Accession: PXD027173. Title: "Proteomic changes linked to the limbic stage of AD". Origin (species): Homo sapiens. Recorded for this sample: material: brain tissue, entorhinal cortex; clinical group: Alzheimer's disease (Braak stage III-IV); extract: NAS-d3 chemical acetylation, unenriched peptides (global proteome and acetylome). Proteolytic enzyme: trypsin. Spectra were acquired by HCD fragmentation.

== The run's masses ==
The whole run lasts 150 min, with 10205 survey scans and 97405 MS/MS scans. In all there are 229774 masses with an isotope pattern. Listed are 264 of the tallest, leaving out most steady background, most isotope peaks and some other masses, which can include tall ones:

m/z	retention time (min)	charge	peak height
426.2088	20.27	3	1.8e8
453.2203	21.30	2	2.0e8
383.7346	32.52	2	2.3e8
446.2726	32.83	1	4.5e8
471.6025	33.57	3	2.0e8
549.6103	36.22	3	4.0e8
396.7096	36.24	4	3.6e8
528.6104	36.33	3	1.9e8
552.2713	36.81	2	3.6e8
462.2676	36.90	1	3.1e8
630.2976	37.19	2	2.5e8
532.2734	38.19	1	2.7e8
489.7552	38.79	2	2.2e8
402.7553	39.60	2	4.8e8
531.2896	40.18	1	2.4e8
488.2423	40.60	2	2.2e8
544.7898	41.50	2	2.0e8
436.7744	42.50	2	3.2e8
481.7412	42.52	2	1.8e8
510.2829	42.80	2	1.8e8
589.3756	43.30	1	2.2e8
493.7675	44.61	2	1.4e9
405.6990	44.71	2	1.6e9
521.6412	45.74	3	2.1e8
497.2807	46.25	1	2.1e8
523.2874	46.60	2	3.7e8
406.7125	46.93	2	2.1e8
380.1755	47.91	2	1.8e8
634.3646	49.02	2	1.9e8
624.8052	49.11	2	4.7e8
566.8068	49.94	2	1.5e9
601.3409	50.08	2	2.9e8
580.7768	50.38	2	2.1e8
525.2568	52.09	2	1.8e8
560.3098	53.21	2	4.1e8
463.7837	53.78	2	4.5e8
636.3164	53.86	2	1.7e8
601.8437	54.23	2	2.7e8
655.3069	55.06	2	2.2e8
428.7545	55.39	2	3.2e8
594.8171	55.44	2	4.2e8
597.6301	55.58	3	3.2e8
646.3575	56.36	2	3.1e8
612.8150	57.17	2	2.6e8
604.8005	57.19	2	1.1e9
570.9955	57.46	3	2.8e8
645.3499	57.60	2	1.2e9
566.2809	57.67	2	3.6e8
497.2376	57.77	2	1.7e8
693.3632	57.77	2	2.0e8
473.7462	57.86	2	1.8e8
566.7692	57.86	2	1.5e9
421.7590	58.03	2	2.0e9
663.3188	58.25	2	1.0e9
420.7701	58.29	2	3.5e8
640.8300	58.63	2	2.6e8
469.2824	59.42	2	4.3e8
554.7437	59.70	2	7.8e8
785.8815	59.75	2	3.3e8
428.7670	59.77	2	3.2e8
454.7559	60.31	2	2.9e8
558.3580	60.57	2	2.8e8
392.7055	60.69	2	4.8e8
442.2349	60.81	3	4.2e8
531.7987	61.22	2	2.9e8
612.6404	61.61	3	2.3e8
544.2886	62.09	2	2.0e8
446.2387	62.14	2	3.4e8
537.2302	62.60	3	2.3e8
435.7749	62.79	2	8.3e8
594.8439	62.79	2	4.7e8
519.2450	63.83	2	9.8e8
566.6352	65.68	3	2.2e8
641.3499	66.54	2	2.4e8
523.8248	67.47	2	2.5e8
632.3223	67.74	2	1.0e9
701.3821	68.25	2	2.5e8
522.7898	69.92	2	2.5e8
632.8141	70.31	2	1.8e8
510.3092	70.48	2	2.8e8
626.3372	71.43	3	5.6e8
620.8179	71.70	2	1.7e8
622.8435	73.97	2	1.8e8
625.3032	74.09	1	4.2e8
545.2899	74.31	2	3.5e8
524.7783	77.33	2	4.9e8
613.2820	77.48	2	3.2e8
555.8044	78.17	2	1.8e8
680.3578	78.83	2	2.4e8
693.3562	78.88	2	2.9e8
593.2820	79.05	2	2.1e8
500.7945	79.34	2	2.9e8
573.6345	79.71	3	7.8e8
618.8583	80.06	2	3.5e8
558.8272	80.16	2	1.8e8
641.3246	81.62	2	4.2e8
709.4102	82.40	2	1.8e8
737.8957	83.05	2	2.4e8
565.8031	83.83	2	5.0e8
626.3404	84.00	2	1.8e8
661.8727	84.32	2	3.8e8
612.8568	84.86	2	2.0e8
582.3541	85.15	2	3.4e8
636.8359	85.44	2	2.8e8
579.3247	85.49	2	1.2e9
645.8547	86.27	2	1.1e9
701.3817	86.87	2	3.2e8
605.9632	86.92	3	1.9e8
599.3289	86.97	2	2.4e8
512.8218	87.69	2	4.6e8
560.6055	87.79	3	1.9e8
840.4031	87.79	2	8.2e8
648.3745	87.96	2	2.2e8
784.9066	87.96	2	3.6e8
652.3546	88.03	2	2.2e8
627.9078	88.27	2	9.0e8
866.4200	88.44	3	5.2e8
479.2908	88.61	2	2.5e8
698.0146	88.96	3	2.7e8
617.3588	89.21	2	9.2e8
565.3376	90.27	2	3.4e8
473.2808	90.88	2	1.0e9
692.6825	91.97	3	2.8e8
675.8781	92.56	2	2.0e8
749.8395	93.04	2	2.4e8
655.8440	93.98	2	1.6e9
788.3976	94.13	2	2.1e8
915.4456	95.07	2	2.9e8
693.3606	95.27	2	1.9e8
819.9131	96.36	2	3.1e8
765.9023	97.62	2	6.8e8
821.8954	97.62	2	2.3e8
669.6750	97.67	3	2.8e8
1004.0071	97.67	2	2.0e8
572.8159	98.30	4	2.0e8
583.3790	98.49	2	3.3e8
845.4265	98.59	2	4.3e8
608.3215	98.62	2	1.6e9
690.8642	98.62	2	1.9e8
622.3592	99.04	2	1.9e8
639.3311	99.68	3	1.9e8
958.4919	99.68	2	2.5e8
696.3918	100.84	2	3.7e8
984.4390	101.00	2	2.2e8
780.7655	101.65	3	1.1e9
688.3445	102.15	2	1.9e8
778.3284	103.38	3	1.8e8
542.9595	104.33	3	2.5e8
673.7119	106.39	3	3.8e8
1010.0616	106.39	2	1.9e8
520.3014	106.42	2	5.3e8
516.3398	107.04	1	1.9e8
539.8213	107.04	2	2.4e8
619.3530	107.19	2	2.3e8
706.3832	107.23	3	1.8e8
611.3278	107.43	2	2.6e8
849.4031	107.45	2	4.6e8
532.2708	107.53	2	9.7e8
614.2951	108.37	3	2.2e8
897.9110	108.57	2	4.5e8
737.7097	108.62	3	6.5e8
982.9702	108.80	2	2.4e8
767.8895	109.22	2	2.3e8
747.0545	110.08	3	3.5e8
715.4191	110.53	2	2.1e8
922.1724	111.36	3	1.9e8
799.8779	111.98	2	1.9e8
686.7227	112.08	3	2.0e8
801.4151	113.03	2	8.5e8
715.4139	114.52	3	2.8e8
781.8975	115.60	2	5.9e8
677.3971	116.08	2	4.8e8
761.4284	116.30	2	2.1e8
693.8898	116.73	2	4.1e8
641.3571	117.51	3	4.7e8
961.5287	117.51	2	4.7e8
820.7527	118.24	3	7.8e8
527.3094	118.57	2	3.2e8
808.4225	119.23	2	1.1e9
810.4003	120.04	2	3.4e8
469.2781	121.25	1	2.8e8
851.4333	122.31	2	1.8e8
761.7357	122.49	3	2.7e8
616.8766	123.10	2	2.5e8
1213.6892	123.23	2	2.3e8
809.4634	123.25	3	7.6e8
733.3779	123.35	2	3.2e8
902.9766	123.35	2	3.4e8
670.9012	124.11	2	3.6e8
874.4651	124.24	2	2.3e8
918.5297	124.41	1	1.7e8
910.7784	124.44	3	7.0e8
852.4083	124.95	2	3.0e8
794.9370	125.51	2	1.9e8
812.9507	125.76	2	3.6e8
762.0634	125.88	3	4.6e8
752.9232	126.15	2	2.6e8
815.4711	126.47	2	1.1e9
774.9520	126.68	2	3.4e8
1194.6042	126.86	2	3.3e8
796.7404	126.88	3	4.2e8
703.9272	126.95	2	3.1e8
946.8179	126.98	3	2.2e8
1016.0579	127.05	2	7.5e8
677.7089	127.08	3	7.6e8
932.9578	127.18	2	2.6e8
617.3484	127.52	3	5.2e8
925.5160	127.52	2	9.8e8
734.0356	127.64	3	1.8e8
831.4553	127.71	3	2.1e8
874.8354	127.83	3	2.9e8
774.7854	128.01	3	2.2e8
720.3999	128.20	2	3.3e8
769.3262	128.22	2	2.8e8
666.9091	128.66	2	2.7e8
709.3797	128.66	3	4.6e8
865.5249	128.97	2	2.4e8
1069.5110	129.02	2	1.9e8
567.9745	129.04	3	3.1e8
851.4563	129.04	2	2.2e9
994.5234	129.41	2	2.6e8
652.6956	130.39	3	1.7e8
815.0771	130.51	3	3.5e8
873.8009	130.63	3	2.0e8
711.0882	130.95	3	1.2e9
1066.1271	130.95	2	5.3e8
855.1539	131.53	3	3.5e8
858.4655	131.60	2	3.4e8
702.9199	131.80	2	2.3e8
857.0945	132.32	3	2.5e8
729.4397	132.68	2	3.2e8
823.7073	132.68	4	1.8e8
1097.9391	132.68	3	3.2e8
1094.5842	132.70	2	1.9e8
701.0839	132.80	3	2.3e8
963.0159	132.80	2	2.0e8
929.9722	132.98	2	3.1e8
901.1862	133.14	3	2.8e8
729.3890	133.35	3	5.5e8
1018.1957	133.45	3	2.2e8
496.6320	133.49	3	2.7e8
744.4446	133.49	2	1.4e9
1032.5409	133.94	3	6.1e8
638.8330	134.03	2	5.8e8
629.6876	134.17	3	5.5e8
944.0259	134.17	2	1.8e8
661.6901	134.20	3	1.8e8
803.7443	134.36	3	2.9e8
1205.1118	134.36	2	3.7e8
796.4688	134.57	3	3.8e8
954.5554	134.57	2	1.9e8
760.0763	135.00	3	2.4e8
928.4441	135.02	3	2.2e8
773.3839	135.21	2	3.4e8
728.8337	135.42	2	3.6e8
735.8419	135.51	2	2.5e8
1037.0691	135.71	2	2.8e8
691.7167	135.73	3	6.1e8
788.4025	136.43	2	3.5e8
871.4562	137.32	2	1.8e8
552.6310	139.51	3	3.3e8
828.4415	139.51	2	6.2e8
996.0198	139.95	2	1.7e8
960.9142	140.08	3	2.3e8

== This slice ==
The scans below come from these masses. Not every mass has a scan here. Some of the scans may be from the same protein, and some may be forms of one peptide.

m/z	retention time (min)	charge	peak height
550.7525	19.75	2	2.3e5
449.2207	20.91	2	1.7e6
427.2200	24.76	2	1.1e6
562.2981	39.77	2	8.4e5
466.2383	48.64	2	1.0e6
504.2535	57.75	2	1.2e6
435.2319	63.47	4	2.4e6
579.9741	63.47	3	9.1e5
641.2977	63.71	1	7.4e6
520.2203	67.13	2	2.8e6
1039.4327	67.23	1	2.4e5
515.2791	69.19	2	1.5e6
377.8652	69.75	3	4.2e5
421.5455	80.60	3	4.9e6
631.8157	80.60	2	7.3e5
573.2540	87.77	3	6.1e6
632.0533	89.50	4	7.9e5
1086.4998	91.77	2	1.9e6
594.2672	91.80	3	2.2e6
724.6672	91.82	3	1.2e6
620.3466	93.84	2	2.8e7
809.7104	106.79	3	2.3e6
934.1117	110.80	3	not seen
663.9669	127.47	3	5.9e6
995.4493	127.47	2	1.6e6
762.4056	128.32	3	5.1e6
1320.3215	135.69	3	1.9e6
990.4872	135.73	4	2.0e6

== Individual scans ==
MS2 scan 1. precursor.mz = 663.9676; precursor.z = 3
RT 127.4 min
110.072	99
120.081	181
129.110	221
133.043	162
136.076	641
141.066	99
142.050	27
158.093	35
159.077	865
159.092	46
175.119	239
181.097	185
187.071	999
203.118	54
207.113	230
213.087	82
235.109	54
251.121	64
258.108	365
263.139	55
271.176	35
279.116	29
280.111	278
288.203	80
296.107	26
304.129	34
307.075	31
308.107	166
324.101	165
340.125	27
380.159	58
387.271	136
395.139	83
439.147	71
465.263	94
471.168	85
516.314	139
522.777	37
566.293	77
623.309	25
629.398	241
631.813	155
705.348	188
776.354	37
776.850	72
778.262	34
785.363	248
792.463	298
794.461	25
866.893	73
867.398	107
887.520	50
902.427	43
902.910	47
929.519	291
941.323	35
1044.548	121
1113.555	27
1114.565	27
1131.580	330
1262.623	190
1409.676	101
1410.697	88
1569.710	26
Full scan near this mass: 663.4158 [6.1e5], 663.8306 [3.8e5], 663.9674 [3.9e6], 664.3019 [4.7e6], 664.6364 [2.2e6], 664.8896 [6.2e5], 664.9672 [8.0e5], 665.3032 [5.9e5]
Hits: {"DAAYC[Carbamidomethyl]FMSDHYLEVLR": "secure, 99%"}
From: Kelch repeat and BTB domain-containing protein 11 (KBTBD11, O94819)
Ions assigned: 110.072 imm H, 120.081 imm F, 133.043 imm C(cam), 136.076 imm Y, 158.093 y1-NH3, 159.077 a2, 175.119 y1, 187.071 b2, 207.113 internal AY-CO, 235.109 internal AY, 251.121 internal FM-CO, 258.108 b3, 271.176 y2-NH3, 279.116 internal FM, 280.111 internal C[Carbamidomethyl]F-CO, 288.203 y2, 296.107 internal YC[Carbamidomethyl]-CO, 308.107 internal C[Carbamidomethyl]F, 324.101 internal YC[Carbamidomethyl], 340.125 internal SDH, 387.271 y3, 395.139 internal AYC[Carbamidomethyl], 439.147 internal C[Carbamidomethyl]FM, 465.263 y7++, 471.168 internal YC[Carbamidomethyl]F, 516.314 y4, 522.777 y8++, 566.293 y9++, 629.398 y5, 631.813 y10++, 705.348 y11++, 776.354 y12-H2O++, 776.850 y12-NH3++, 785.363 y12++, 792.463 y6, 866.893 y13++, 867.398 y13++ 13C, 929.519 y7, 1044.548 y8, 1131.580 y9, 1262.623 y10, 1409.676 y11, 1569.710 y12

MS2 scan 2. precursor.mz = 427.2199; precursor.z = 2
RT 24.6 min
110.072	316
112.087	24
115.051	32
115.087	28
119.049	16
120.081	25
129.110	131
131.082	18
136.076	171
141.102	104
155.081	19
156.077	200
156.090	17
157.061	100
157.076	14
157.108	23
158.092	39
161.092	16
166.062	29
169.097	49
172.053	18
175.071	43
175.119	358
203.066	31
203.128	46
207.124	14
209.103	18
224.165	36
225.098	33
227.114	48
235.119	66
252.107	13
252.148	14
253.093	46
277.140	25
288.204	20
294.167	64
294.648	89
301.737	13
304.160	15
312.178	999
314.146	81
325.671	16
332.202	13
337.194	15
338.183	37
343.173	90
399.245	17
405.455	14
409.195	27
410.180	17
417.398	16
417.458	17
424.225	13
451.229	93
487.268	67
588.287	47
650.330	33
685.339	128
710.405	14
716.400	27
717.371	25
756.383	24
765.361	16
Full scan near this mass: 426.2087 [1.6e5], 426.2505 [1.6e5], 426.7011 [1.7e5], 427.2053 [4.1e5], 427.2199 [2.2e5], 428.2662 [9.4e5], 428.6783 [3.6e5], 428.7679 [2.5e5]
Hits: {"PAPHFER": "secure, 99%"}
From: Band 4.1-like protein 2 (EPB41L2, O43491) (or a close relative)
Ions assigned: 110.072 imm H, 112.087 imm R-NH3, 120.081 imm F, 141.102 a2, 157.108 y1-H2O, 158.092 y1-NH3, 169.097 b2, 175.119 y1, 294.648 y4++, 304.160 y2, 343.173 y5++, 451.229 y3, 588.287 y4, 685.339 y5, 756.383 y6

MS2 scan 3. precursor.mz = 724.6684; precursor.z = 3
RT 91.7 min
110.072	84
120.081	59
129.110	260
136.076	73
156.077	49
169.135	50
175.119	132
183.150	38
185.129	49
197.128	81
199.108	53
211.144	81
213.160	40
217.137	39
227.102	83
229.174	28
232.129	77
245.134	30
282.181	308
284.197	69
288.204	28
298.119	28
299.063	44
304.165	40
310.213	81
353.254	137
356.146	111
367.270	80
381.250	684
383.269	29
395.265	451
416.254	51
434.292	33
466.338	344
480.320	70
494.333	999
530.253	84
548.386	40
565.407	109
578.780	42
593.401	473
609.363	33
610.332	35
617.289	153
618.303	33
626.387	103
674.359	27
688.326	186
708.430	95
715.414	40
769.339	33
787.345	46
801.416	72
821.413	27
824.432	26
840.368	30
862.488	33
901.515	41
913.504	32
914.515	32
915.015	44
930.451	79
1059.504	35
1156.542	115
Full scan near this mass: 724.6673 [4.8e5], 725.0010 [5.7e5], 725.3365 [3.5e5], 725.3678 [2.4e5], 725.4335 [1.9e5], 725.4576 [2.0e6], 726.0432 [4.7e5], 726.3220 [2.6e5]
Hits: {"QWEAGSAGAASPEELASPEER": "secure, 99%"}
From: Kelch repeat and BTB domain-containing protein 11 (KBTBD11, O94819)
Ions assigned: 175.119 y1, 298.119 b2-NH3, 304.165 y2, 530.253 y4, 578.780 y10++, 617.289 y5, 688.326 y6, 769.339 b8-H2O, 787.345 b8, 801.416 y7, 840.368 b9-H2O, 930.451 y8, 1059.504 y9, 1156.542 y10

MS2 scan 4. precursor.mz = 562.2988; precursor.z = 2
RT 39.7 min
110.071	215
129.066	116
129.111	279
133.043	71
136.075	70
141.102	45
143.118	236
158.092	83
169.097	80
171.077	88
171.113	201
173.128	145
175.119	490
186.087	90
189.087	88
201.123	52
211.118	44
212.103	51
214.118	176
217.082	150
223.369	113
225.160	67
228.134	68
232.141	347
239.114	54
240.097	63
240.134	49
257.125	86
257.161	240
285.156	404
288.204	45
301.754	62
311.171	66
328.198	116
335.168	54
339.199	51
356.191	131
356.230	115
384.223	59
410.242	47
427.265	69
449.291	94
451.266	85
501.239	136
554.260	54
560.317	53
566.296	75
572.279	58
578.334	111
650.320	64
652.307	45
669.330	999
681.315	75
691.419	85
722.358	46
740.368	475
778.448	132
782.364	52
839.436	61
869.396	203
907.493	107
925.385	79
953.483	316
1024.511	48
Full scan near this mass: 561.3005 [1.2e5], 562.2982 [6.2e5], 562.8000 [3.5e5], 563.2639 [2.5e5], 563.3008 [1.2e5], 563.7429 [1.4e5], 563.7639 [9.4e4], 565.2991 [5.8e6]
Hits: {"VQGVSLT[Phospho]ALR": "outside chance, 35%", "VQGVS[Phospho]LTALR": "outside chance, 25%"}
Same sequence; the site is what is uncertain.
From: Kelch repeat and BTB domain-containing protein 11 (KBTBD11, O94819), if the peptide is right
Ions assigned (top candidate): 158.092 y1-NH3, 175.119 y1, 228.134 b2, 257.161 a3, 285.156 b3, 288.204 y2, 356.230 a4, 384.223 b4, 722.358 y6-H2O, 740.368 y6, 839.436 y7, 1024.511 y9

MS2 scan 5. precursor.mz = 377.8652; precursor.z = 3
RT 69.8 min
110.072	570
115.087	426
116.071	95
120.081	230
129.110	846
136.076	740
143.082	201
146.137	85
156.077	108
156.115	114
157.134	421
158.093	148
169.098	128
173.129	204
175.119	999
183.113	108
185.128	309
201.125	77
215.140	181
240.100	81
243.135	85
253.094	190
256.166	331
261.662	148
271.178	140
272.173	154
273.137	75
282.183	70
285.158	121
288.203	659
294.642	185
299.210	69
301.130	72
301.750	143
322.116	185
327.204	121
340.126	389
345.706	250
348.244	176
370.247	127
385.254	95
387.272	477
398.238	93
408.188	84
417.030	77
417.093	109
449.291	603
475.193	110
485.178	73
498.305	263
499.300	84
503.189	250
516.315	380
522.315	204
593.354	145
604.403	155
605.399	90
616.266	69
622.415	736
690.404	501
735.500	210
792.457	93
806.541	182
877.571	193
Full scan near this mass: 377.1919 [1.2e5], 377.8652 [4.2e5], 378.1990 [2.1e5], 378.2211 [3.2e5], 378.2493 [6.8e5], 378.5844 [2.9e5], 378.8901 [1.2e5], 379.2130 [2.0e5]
Compared with scan 1, this peptide measures about 858.31 Da lighter. Recurring here: scan 1's y1, y2, y3, y4 and y6.
Hits: {"SDHYLEVLR": "secure, 99%"}
From: Kelch repeat and BTB domain-containing protein 11 (KBTBD11, O94819)
Ions assigned: 110.072 imm H, 136.076 imm Y, 158.093 y1-NH3, 175.119 y1, 271.178 y2-NH3, 288.203 y2, 322.116 b3-H2O, 340.126 b3, 370.247 y3-NH3, 387.272 y3, 475.193 a4, 485.178 b4-H2O, 498.305 y4-H2O, 503.189 b4, 516.315 y4, 792.457 y6

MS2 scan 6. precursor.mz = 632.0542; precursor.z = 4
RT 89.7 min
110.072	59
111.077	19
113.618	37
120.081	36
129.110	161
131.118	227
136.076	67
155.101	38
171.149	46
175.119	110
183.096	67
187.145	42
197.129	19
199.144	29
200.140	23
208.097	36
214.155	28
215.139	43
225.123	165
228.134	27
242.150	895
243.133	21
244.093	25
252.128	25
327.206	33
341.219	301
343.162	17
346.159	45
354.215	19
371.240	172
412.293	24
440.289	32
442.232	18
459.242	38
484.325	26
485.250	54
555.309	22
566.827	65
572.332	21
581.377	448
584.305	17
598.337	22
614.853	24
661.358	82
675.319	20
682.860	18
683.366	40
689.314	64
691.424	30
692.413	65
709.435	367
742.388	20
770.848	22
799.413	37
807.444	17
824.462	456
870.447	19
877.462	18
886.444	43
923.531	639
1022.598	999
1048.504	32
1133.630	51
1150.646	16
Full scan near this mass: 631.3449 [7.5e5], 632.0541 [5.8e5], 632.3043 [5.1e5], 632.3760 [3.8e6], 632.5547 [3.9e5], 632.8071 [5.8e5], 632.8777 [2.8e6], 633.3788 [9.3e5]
Hits: {"AVAHEATTC[Carbamidomethyl]HGEIYVSGGSLFYR": "probable, 90%"}
From: Kelch repeat and BTB domain-containing protein 11 (KBTBD11, O94819)
Ions assigned: 110.072 imm H, 120.081 imm F, 136.076 imm Y, 175.119 y1, 214.155 a3, 242.150 b3, 243.133 y3++, 485.250 y3, 598.337 y4, 689.314 b13++, 742.388 y6, 770.848 b14++, 799.413 y7, 886.444 y8

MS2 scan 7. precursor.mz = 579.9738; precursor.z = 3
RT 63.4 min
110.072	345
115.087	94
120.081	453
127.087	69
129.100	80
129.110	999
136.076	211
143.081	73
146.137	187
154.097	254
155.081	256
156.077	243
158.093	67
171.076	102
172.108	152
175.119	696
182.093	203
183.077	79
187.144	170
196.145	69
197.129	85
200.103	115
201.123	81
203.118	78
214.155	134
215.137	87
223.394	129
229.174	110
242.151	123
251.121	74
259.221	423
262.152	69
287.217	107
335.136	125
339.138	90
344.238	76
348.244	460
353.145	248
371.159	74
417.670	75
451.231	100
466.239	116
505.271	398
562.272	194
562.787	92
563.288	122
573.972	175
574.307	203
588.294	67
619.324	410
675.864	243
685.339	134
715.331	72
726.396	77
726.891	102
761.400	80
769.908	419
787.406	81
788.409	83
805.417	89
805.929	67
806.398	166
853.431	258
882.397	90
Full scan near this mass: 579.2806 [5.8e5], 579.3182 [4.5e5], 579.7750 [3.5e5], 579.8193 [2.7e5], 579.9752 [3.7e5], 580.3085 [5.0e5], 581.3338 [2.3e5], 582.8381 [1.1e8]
Against scan 2, this peptide measures about 884.47 Da heavier. Recurring here: that scan's y1, y3, y4 and y5.
Hits: {"QASTLIDRPAPHFER": "secure, 99%"}
From: Band 4.1-like protein 2 (EPB41L2, O43491)
Ions assigned: 110.072 imm H, 120.081 imm F, 158.093 y1-NH3, 172.108 a2, 175.119 y1, 182.093 b2-H2O, 183.077 b2-NH3, 187.144 internal TL-CO, 197.129 internal TL-H2O, 200.103 b2, 215.137 internal TL, 371.159 b4-NH3, 451.231 y3, 505.271 y8++, 562.787 y9++, 563.288 y9++ 13C, 573.972 p-H2O+++, 574.307 p-NH3+++, 588.294 y4, 619.324 y10++, 675.864 y11++, 685.339 y5, 726.396 y12++, 761.400 y13-NH3++, 769.908 y13++, 805.417 y14++, 853.431 y7

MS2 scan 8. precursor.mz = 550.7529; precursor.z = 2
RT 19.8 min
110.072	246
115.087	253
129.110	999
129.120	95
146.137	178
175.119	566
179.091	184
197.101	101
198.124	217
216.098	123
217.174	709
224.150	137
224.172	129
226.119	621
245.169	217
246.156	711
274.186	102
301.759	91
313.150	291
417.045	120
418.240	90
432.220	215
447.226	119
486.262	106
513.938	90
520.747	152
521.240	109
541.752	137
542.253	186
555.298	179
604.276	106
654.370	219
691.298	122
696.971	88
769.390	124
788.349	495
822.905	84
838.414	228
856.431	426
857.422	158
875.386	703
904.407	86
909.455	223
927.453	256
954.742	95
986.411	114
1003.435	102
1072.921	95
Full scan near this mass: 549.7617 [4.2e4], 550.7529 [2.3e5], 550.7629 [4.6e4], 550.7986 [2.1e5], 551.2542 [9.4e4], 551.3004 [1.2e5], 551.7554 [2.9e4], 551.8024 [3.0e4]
Hits: {"PQSPSGDADAR": "secure, 99%"}
From: Kelch repeat and BTB domain-containing protein 11 (KBTBD11, O94819)
Ions assigned: 175.119 y1, 198.124 a2, 226.119 b2, 246.156 y2, 313.150 b3, 432.220 y4, 541.752 p-H2O++, 604.276 y6, 691.298 y7, 788.349 y8, 875.386 y9, 986.411 y10-NH3, 1003.435 y10

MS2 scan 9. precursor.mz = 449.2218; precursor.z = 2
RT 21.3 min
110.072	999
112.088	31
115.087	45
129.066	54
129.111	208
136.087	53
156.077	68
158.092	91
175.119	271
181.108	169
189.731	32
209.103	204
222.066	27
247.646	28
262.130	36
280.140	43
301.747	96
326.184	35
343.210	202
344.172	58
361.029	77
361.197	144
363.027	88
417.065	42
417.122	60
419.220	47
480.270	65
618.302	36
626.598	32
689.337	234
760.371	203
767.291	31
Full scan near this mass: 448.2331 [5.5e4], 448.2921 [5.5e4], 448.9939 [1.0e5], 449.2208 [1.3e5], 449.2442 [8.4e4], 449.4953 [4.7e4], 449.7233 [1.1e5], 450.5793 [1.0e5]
Hits: {"HAAAGEWR": "secure, 99%"}
From: Kelch repeat and BTB domain-containing protein 11 (KBTBD11, O94819)
Ions assigned: 110.072 imm H, 112.088 imm R-NH3, 129.066 internal AG, 158.092 y1-NH3, 175.119 y1, 181.108 a2, 209.103 b2, 262.130 b3-H2O, 280.140 b3, 344.172 y2-NH3, 361.197 y2, 618.302 y5, 689.337 y6, 760.371 y7

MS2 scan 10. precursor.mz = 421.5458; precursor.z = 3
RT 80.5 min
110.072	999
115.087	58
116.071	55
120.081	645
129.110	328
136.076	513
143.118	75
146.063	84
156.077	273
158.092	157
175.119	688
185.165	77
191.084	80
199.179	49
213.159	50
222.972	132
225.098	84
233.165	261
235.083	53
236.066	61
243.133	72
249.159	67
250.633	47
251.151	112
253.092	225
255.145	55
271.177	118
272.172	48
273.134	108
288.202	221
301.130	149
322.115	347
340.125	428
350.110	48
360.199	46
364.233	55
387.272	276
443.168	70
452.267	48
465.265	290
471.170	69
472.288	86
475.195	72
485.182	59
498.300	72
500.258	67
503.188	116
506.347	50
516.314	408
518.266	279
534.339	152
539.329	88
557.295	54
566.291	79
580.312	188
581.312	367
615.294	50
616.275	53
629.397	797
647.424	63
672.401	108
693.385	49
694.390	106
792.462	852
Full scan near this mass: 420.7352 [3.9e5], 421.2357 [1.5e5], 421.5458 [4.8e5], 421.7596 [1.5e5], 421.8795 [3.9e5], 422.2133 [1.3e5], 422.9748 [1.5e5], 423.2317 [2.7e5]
Relative to scan 5, the neutral mass is about 131.04 Da heavier. Recurring here: that scan's y1, y2, y3, y4 and y6. Moved by the same mass: scan 5's b3 to 471.170 (b4 here).
Hits: {"MSDHYLEVLR": "secure, 99%"}
From: Kelch repeat and BTB domain-containing protein 11 (KBTBD11, O94819)
Ions assigned: 110.072 imm H, 136.076 imm Y, 158.092 y1-NH3, 175.119 y1, 185.165 internal VL-CO, 191.084 a2, 213.159 internal VL, 225.098 internal DH-CO, 243.133 internal LE, 253.092 internal DH, 271.177 y2-NH3, 273.134 internal HY-CO, 288.202 y2, 301.130 internal HY, 322.115 internal SDH-H2O, 340.125 internal SDH, 387.272 y3, 443.168 a4, 465.265 y7++, 471.170 b4, 498.300 y4-H2O, 503.188 internal SDHY, 516.314 y4, 557.295 y9-H2O++, 566.291 y9++, 629.397 y5, 792.462 y6

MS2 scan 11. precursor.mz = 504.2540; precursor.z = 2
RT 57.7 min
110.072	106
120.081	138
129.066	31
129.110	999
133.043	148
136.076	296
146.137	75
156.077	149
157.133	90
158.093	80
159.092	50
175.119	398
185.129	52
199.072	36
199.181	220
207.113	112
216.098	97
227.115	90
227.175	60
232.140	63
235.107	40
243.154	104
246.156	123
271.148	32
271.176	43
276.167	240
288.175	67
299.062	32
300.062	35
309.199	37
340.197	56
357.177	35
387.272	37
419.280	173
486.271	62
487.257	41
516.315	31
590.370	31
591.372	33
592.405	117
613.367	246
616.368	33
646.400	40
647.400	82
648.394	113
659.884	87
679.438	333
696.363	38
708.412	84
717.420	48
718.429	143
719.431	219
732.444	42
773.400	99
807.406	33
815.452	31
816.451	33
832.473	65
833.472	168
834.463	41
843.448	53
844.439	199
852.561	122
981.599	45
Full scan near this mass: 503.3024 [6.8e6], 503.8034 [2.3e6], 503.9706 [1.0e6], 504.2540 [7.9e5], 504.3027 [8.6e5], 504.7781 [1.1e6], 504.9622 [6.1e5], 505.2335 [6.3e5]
Hits: {"YAC[Carbamidomethyl]PEVIR": "secure, 99%"}
From: Serine/threonine-protein kinase BRSK2 (BRSK2, Q8IWQ3)
Ions assigned: 133.043 imm C(cam), 136.076 imm Y, 158.093 y1-NH3, 175.119 y1, 207.113 a2, 235.107 b2, 271.176 y2-NH3, 387.272 y3, 516.315 y4, 613.367 y5, 773.400 y6, 844.439 y7

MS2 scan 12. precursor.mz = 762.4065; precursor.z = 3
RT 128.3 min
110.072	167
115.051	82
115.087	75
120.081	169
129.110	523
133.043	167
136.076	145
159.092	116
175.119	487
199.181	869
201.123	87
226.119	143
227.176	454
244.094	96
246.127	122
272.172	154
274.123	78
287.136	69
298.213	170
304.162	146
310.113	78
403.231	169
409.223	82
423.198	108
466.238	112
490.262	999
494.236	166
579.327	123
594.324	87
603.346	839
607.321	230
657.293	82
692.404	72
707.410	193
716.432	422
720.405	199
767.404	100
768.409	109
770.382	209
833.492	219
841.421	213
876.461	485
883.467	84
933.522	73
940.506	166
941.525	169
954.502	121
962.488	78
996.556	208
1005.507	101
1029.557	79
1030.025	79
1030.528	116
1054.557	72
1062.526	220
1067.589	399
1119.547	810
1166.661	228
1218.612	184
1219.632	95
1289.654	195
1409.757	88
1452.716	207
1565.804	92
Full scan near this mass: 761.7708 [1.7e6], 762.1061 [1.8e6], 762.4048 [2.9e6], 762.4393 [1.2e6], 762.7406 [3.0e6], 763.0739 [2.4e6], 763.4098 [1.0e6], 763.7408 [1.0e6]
Hits: {"LLALDGHLYAVGGEC[Carbamidomethyl]LLSVER": "secure, 99%"}
From: Kelch repeat and BTB domain-containing protein 11 (KBTBD11, O94819)
Ions assigned: 110.072 imm H, 115.051 internal GG, 133.043 imm C(cam), 136.076 imm Y, 175.119 y1, 199.181 a2, 201.123 internal LS, 227.176 b2, 244.094 internal GGE, 246.127 internal C[Carbamidomethyl]L-CO, 274.123 internal C[Carbamidomethyl]L, 287.136 y2-NH3, 298.213 b3, 304.162 y2, 310.113 internal DGH, 403.231 y3, 423.198 internal LDGH, 490.262 y4, 603.346 y5, 716.432 y6, 720.405 b7, 833.492 b8, 876.461 y7, 996.556 b9, 1005.507 y8, 1030.025 y19++, 1030.528 y19++ 13C, 1062.526 y9, 1067.589 b10, 1119.547 y10, 1166.661 b11, 1218.612 y11, 1289.654 y12, 1409.757 b14, 1452.716 y13, 1565.804 y14

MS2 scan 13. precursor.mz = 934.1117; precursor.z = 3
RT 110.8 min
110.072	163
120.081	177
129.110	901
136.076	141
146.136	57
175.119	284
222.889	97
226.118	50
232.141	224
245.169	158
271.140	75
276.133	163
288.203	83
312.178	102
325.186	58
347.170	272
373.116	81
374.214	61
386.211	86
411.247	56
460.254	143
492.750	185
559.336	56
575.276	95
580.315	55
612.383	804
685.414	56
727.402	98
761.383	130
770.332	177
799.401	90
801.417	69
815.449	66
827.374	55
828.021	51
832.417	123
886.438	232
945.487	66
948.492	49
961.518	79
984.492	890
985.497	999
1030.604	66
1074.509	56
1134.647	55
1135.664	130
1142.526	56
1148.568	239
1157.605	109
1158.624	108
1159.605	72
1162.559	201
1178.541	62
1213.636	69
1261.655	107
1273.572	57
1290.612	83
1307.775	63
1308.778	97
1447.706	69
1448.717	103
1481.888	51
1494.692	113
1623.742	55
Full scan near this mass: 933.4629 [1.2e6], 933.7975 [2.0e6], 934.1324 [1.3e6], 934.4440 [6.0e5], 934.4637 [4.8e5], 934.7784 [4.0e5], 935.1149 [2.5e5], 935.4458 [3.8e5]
Compared with scan 6, the neutral mass is about 275.13 Da heavier. Shared peaks include scan 6's y1, y7 and y8.
Hits: {"GAFAVAHEATTC[Carbamidomethyl]HGEIYVSGGSLFYR": "probable, 90%"}
From: Kelch repeat and BTB domain-containing protein 11 (KBTBD11, O94819)
Ions assigned: 110.072 imm H, 120.081 imm F, 136.076 imm Y, 175.119 y1, 276.133 b3, 347.170 b4, 770.332 b15++, 799.401 y7, 886.438 y8, 985.497 y9, 1142.526 y20++, 1148.568 y10, 1261.655 y11, 1447.706 y13, 1448.717 y13 13C

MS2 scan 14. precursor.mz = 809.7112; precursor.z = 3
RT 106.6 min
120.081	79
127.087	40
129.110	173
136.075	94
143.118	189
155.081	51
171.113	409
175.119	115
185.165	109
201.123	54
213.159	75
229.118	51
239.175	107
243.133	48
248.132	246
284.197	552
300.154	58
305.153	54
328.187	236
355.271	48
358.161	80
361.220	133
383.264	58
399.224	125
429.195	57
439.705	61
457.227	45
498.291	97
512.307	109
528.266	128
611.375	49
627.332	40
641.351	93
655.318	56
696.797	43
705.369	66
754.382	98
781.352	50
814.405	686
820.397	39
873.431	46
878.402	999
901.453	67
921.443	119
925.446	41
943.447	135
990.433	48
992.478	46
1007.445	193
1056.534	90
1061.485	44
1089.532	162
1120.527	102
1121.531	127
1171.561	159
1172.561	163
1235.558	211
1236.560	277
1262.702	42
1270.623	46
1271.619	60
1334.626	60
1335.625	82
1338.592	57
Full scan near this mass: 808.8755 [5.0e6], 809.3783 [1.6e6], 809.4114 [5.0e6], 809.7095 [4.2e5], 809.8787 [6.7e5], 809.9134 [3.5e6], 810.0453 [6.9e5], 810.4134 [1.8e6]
Hits: {"ARPSDQVFC[Carbamidomethyl]YNPATDSWSAVR": "secure, 98%"}
From: Kelch repeat and BTB domain-containing protein 11 (KBTBD11, O94819)
Ions assigned: 120.081 imm F, 136.075 imm Y, 175.119 y1, 655.318 b6, 705.369 y6, 754.382 b7, 820.397 y7, 878.402 y15-NH3++, 901.453 b8, 921.443 y8, 992.478 y9, 1061.485 b9, 1089.532 y10, 1338.592 b11

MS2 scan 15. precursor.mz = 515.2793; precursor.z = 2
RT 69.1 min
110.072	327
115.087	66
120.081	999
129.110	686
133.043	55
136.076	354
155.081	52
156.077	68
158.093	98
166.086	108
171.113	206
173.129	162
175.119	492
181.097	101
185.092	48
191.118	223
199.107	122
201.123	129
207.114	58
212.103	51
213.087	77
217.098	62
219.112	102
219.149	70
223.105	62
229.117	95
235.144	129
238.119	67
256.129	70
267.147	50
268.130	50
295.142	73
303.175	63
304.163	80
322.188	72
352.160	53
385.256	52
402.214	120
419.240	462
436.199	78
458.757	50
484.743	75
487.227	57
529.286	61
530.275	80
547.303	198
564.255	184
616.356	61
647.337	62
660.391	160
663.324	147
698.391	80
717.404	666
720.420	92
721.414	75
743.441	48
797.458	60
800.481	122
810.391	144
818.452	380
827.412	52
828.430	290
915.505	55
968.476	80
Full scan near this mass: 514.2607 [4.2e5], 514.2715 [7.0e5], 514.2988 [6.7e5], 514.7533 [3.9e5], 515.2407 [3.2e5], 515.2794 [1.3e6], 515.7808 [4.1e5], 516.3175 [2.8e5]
Hits: {"GGPTGLQPFR": "secure, 99%"}
From: Kelch repeat and BTB domain-containing protein 11 (KBTBD11, O94819)
Ions assigned: 120.081 imm F, 155.081 internal GP, 158.093 y1-NH3, 171.113 internal GL, 175.119 y1, 181.097 internal PT-H2O, 199.107 internal PT, 212.103 b3, 238.119 internal GPT-H2O, 256.129 internal GPT, 295.142 b4-H2O, 322.188 y2, 352.160 b5-H2O, 402.214 y3-NH3, 419.240 y3, 529.286 y4-H2O, 530.275 y4-NH3, 547.303 y4, 717.404 y6, 818.452 y7, 915.505 y8

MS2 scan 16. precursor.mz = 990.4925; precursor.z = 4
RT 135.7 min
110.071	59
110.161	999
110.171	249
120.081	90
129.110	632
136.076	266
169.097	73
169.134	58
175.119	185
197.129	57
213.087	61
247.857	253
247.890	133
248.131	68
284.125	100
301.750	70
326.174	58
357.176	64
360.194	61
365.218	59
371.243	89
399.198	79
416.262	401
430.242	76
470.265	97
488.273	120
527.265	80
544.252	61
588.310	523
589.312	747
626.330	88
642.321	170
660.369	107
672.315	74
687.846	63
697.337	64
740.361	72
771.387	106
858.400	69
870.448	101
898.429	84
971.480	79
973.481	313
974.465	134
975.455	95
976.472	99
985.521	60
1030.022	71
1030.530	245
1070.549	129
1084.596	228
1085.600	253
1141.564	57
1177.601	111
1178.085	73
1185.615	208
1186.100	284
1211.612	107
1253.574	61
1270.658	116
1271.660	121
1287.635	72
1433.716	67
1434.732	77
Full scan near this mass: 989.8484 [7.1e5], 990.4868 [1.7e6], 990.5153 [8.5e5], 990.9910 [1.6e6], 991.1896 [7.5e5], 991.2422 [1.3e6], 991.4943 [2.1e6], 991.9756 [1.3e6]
Hits: {"VWLEDPASPEEPGEPAPVPPGFGAVYGEPDLVLEVSGR": "uncertain, 60%"}
From: Kelch repeat and BTB domain-containing protein 11 (KBTBD11, O94819), if the peptide is right
Ions assigned: 120.081 imm F, 136.076 imm Y, 175.119 y1, 371.243 a3, 660.369 y6, 740.361 b6, 898.429 b8, 1030.022 y20++, 1070.549 y21-H2O++, 1084.596 y10, 1085.600 y10 13C, 1253.574 b11, 1270.658 y12, 1271.660 y12 13C, 1433.716 y13, 1434.732 y13 13C

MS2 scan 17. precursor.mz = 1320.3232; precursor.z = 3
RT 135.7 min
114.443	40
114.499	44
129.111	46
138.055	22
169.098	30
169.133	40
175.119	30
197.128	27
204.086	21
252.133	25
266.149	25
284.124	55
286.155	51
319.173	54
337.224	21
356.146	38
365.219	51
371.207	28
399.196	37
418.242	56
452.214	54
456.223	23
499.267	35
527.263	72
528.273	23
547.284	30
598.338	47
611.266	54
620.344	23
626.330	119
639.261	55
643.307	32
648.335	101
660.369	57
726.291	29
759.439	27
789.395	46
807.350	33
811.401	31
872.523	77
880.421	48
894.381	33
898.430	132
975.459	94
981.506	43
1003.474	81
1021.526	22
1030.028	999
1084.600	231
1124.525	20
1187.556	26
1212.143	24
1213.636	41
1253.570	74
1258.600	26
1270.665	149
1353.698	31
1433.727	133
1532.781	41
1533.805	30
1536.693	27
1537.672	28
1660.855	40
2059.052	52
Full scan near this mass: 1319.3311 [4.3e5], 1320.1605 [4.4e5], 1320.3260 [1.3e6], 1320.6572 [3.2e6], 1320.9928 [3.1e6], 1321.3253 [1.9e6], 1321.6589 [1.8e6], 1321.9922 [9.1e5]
Hits: {"VWLEDPASPEEPGEPAPVPPGFGAVYGEPDLVLEVSGR": "secure, 99%"}
From: Kelch repeat and BTB domain-containing protein 11 (KBTBD11, O94819)
Ions assigned: 169.098 internal PA, 169.133 internal PV-CO, 175.119 y1, 197.128 internal PV, 252.133 internal PPG, 266.149 internal PAP, 284.124 internal DPA, 286.155 b2, 319.173 y3, 356.146 internal PEE, 365.219 internal PAPV, 418.242 y4, 452.214 internal PGEPA, 456.223 internal PPGFG, 527.263 internal PPGFGA, 547.284 y5, 611.266 internal PASPEE, 639.261 internal PEEPGE, 643.307 b5, 660.369 y6, 759.439 y7, 811.401 b7, 872.523 y8, 880.421 b8-H2O, 898.430 b8, 981.506 y19++, 1021.526 y20-NH3++, 1030.028 y20++, 1084.600 y10, 1124.525 b10, 1212.143 y24++, 1213.636 y11, 1253.570 b11, 1270.665 y12, 1353.698 y27++, 1433.727 y13, 1532.781 y14, 1536.693 b14, 1660.855 y16, 2059.052 y20

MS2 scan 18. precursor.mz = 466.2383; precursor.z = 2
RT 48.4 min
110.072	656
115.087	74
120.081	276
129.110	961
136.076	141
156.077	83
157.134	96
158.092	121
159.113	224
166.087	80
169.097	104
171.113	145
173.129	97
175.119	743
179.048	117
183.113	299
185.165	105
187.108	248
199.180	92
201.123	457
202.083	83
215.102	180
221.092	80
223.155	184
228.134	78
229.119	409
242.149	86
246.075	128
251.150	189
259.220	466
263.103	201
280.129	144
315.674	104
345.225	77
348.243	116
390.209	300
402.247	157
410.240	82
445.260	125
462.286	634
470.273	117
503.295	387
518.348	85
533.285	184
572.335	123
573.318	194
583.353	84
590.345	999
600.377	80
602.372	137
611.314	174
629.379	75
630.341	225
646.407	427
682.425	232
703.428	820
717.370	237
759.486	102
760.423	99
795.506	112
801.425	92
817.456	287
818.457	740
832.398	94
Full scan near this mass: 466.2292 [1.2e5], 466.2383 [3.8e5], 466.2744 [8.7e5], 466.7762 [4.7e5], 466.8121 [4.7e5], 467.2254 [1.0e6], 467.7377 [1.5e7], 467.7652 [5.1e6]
Hits: {"VDSPMLNR": "secure, 99%"}
From: Serine/threonine-protein kinase BRSK2 (BRSK2, Q8IWQ3)
Ions assigned: 158.092 y1-NH3, 175.119 y1, 187.108 a2, 215.102 b2, 315.674 y5++, 402.247 y3, 533.285 y4, 630.341 y5, 717.370 y6, 832.398 y7

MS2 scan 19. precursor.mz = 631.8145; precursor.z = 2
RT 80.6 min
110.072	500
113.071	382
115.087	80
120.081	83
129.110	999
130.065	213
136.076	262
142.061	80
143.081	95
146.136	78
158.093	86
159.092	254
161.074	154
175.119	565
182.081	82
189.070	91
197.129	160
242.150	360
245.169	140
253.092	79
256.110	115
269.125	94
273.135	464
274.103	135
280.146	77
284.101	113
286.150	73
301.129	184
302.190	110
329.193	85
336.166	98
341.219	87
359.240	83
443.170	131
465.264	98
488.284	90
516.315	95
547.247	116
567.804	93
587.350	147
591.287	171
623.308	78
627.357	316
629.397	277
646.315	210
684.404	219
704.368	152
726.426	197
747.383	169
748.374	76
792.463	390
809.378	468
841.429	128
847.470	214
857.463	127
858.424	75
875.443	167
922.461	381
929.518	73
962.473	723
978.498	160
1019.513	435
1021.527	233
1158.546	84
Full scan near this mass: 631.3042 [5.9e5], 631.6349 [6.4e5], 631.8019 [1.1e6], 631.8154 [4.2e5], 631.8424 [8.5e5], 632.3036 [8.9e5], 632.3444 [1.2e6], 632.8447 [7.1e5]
The same neutral mass as scan 10, at another charge and at about the same time. Shared peaks include that scan's y1, y4, y5, y6 and y7++.
Hits: {"MSDHYLEVLR": "secure, 99%"}
From: Kelch repeat and BTB domain-containing protein 11 (KBTBD11, O94819)
Ions assigned: 110.072 imm H, 136.076 imm Y, 158.093 y1-NH3, 175.119 y1, 465.264 y7++, 516.315 y4, 629.397 y5, 792.463 y6, 929.518 y7

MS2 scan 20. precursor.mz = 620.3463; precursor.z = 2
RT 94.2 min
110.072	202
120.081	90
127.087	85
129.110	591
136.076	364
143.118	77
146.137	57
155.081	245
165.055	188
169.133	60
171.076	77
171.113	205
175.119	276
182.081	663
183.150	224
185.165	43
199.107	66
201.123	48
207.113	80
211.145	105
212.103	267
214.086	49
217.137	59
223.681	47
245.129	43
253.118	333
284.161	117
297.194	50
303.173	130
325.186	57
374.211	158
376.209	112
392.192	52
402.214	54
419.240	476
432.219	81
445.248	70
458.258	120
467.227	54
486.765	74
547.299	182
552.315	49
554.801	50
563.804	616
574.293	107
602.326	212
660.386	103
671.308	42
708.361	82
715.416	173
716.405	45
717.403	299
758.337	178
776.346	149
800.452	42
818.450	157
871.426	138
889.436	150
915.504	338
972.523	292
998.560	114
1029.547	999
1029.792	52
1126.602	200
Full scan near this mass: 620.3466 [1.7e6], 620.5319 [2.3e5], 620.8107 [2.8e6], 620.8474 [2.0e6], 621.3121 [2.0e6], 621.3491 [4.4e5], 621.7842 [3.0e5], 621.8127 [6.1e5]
Compared with scan 15, the neutral mass is about 210.13 Da heavier. Shared peaks include that scan's y1, y3, y4, y6, y7 and y8.
Hits: {"LPGGPTGLQPFR": "secure, 99%"}
From: Kelch repeat and BTB domain-containing protein 11 (KBTBD11, O94819)
Ions assigned: 120.081 imm F, 127.087 internal PG-CO, 143.118 internal GL-CO, 155.081 internal PG, 171.113 internal GL, 175.119 y1, 183.150 a2, 199.107 internal PT, 211.145 b2, 212.103 internal PGG, 245.129 internal PF, 297.194 a4, 325.186 b4, 402.214 y3-NH3, 419.240 y3, 458.258 y8++, 467.227 internal PGGPTG, 486.765 y9++, 547.299 y4, 554.801 y11-H2O++, 563.804 y11++, 660.386 y5, 717.403 y6, 818.450 y7, 915.504 y8, 972.523 y9, 1029.547 y10, 1126.602 y11

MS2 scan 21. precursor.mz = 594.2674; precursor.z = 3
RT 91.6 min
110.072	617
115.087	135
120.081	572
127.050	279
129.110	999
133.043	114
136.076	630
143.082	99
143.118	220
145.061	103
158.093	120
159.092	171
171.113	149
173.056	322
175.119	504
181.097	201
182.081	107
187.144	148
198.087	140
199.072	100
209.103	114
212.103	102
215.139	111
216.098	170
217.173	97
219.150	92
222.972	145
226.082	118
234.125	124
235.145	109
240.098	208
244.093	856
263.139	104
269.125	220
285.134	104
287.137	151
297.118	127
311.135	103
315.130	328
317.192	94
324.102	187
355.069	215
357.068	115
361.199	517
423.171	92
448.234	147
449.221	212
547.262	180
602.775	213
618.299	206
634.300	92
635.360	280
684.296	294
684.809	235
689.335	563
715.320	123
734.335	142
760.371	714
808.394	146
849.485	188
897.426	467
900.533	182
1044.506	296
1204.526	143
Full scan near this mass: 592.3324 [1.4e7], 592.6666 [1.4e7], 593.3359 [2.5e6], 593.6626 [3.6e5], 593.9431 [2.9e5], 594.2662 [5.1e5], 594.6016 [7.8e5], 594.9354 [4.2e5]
Against scan 9, this peptide measures about 883.35 Da heavier. Shared peaks include scan 9's y1, y2, y5, y6 and y7.
Hits: {"GDAAVYC[Carbamidomethyl]FHAAAGEWR": "secure, 99%"}
From: Kelch repeat and BTB domain-containing protein 11 (KBTBD11, O94819)
Ions assigned: 110.072 imm H, 115.087 internal AA-CO, 120.081 imm F, 133.043 imm C(cam), 136.076 imm Y, 143.082 internal AA, 143.118 internal AV-CO, 145.061 a2, 158.093 y1-NH3, 159.092 imm W, 171.113 internal AV, 173.056 b2, 175.119 y1, 209.103 internal HA, 216.098 a3, 226.082 b3-H2O, 235.145 internal VY-CO, 244.093 b3, 263.139 internal VY, 285.134 internal FH, 287.137 a4, 297.118 b4-H2O, 315.130 b4, 324.102 internal YC[Carbamidomethyl], 361.199 y2, 423.171 internal VYC[Carbamidomethyl], 449.221 y8++, 547.262 y4, 602.775 y10++, 618.299 y5, 684.296 y11++, 689.335 y6, 760.371 y7, 897.426 y8, 1044.506 y9, 1204.526 y10

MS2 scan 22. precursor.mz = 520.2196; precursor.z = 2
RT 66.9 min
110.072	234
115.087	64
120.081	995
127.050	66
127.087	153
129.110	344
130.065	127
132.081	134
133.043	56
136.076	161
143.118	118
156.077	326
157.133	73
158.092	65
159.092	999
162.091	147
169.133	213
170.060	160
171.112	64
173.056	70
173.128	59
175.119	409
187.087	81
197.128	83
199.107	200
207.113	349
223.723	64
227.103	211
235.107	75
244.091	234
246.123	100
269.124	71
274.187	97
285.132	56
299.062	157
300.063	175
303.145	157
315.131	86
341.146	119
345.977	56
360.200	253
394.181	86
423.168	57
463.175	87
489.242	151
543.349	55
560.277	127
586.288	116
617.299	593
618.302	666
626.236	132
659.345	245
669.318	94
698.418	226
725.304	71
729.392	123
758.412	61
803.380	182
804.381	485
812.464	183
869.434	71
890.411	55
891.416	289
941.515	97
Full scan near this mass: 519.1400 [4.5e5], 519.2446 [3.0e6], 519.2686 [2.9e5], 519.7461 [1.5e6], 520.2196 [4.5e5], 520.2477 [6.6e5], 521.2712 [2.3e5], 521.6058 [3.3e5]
Against scan 21, the neutral mass is about 741.36 Da lighter. The peaks in common include that scan's b2, b3 and b4. Moved by the same mass: that scan's y9 to 303.145 (y2 here), y10 to 463.175 (y3 here).
Hits: {"GDAAVYC[Carbamidomethyl]FH": "probable, 95%"}
From: Kelch repeat and BTB domain-containing protein 11 (KBTBD11, O94819)
Ions assigned: 110.072 imm H, 120.081 imm F, 133.043 imm C(cam), 136.076 imm Y, 156.077 y1, 173.056 b2, 244.091 b3, 285.132 y2-H2O, 303.145 y2, 315.131 b4, 423.168 internal VYC[Carbamidomethyl], 463.175 y3, 626.236 y4, 725.304 y5

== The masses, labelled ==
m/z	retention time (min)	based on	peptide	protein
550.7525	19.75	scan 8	PQSPSGDADAR	KBTBD11
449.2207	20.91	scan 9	HAAAGEWR	KBTBD11
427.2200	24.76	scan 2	PAPHFER	EPB41L2 (or a close relative)
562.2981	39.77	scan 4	VQGVSLT[Phospho]ALR (only a guess)	KBTBD11, if the peptide is right
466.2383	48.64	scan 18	VDSPMLNR	BRSK2
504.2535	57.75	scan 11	YAC[Carbamidomethyl]PEVIR	BRSK2
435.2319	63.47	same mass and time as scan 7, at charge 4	QASTLIDRPAPHFER	EPB41L2
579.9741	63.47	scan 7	QASTLIDRPAPHFER	EPB41L2
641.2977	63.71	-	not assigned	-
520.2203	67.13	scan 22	GDAAVYC[Carbamidomethyl]FH	KBTBD11
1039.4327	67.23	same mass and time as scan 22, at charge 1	GDAAVYC[Carbamidomethyl]FH	KBTBD11
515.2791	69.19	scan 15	GGPTGLQPFR	KBTBD11
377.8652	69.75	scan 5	SDHYLEVLR	KBTBD11
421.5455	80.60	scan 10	MSDHYLEVLR	KBTBD11
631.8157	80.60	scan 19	MSDHYLEVLR	KBTBD11
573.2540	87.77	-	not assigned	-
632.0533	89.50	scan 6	AVAHEATTC[Carbamidomethyl]HGEIYVSGGSLFYR	KBTBD11
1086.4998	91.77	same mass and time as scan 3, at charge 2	QWEAGSAGAASPEELASPEER	KBTBD11
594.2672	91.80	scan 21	GDAAVYC[Carbamidomethyl]FHAAAGEWR	KBTBD11
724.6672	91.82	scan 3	QWEAGSAGAASPEELASPEER	KBTBD11
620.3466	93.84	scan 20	LPGGPTGLQPFR	KBTBD11
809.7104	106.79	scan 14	ARPSDQVFC[Carbamidomethyl]YNPATDSWSAVR	KBTBD11
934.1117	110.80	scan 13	GAFAVAHEATTC[Carbamidomethyl]HGEIYVSGGSLFYR	KBTBD11
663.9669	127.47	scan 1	DAAYC[Carbamidomethyl]FMSDHYLEVLR	KBTBD11
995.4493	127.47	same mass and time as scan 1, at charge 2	DAAYC[Carbamidomethyl]FMSDHYLEVLR	KBTBD11
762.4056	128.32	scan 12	LLALDGHLYAVGGEC[Carbamidomethyl]LLSVER	KBTBD11
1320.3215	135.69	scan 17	VWLEDPASPEEPGEPAPVPPGFGAVYGEPDLVLEVSGR	KBTBD11
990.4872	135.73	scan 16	VWLEDPASPEEPGEPAPVPPGFGAVYGEPDLVLEVSGR (uncertain)	KBTBD11, if the peptide is right

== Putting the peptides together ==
- Scans 1, 3, 5, 6, 8, 9, 10, 12, 13, 14, 15, 17, 19, 20, 21 and 22: 15 peptides of Kelch repeat and BTB domain-containing protein 11 (KBTBD11, O94819). These scans cover residues 77-97, 112-149, 253-268, 312-338, 376-396, 407-427, 444-469 and 543-554 of its 623 residues. Scans 4 and 16 may belong here too.
- Scans 2 and 7: 2 peptides of Band 4.1-like protein 2 (EPB41L2, O43491). These scans cover residues 527-541 of its 1005 residues. 1 of the peptides could also come from a close relative.
- Scans 11 and 18: 2 peptides of Serine/threonine-protein kinase BRSK2 (BRSK2, Q8IWQ3). These scans cover residues 181-188 and 365-372 of its 736 residues.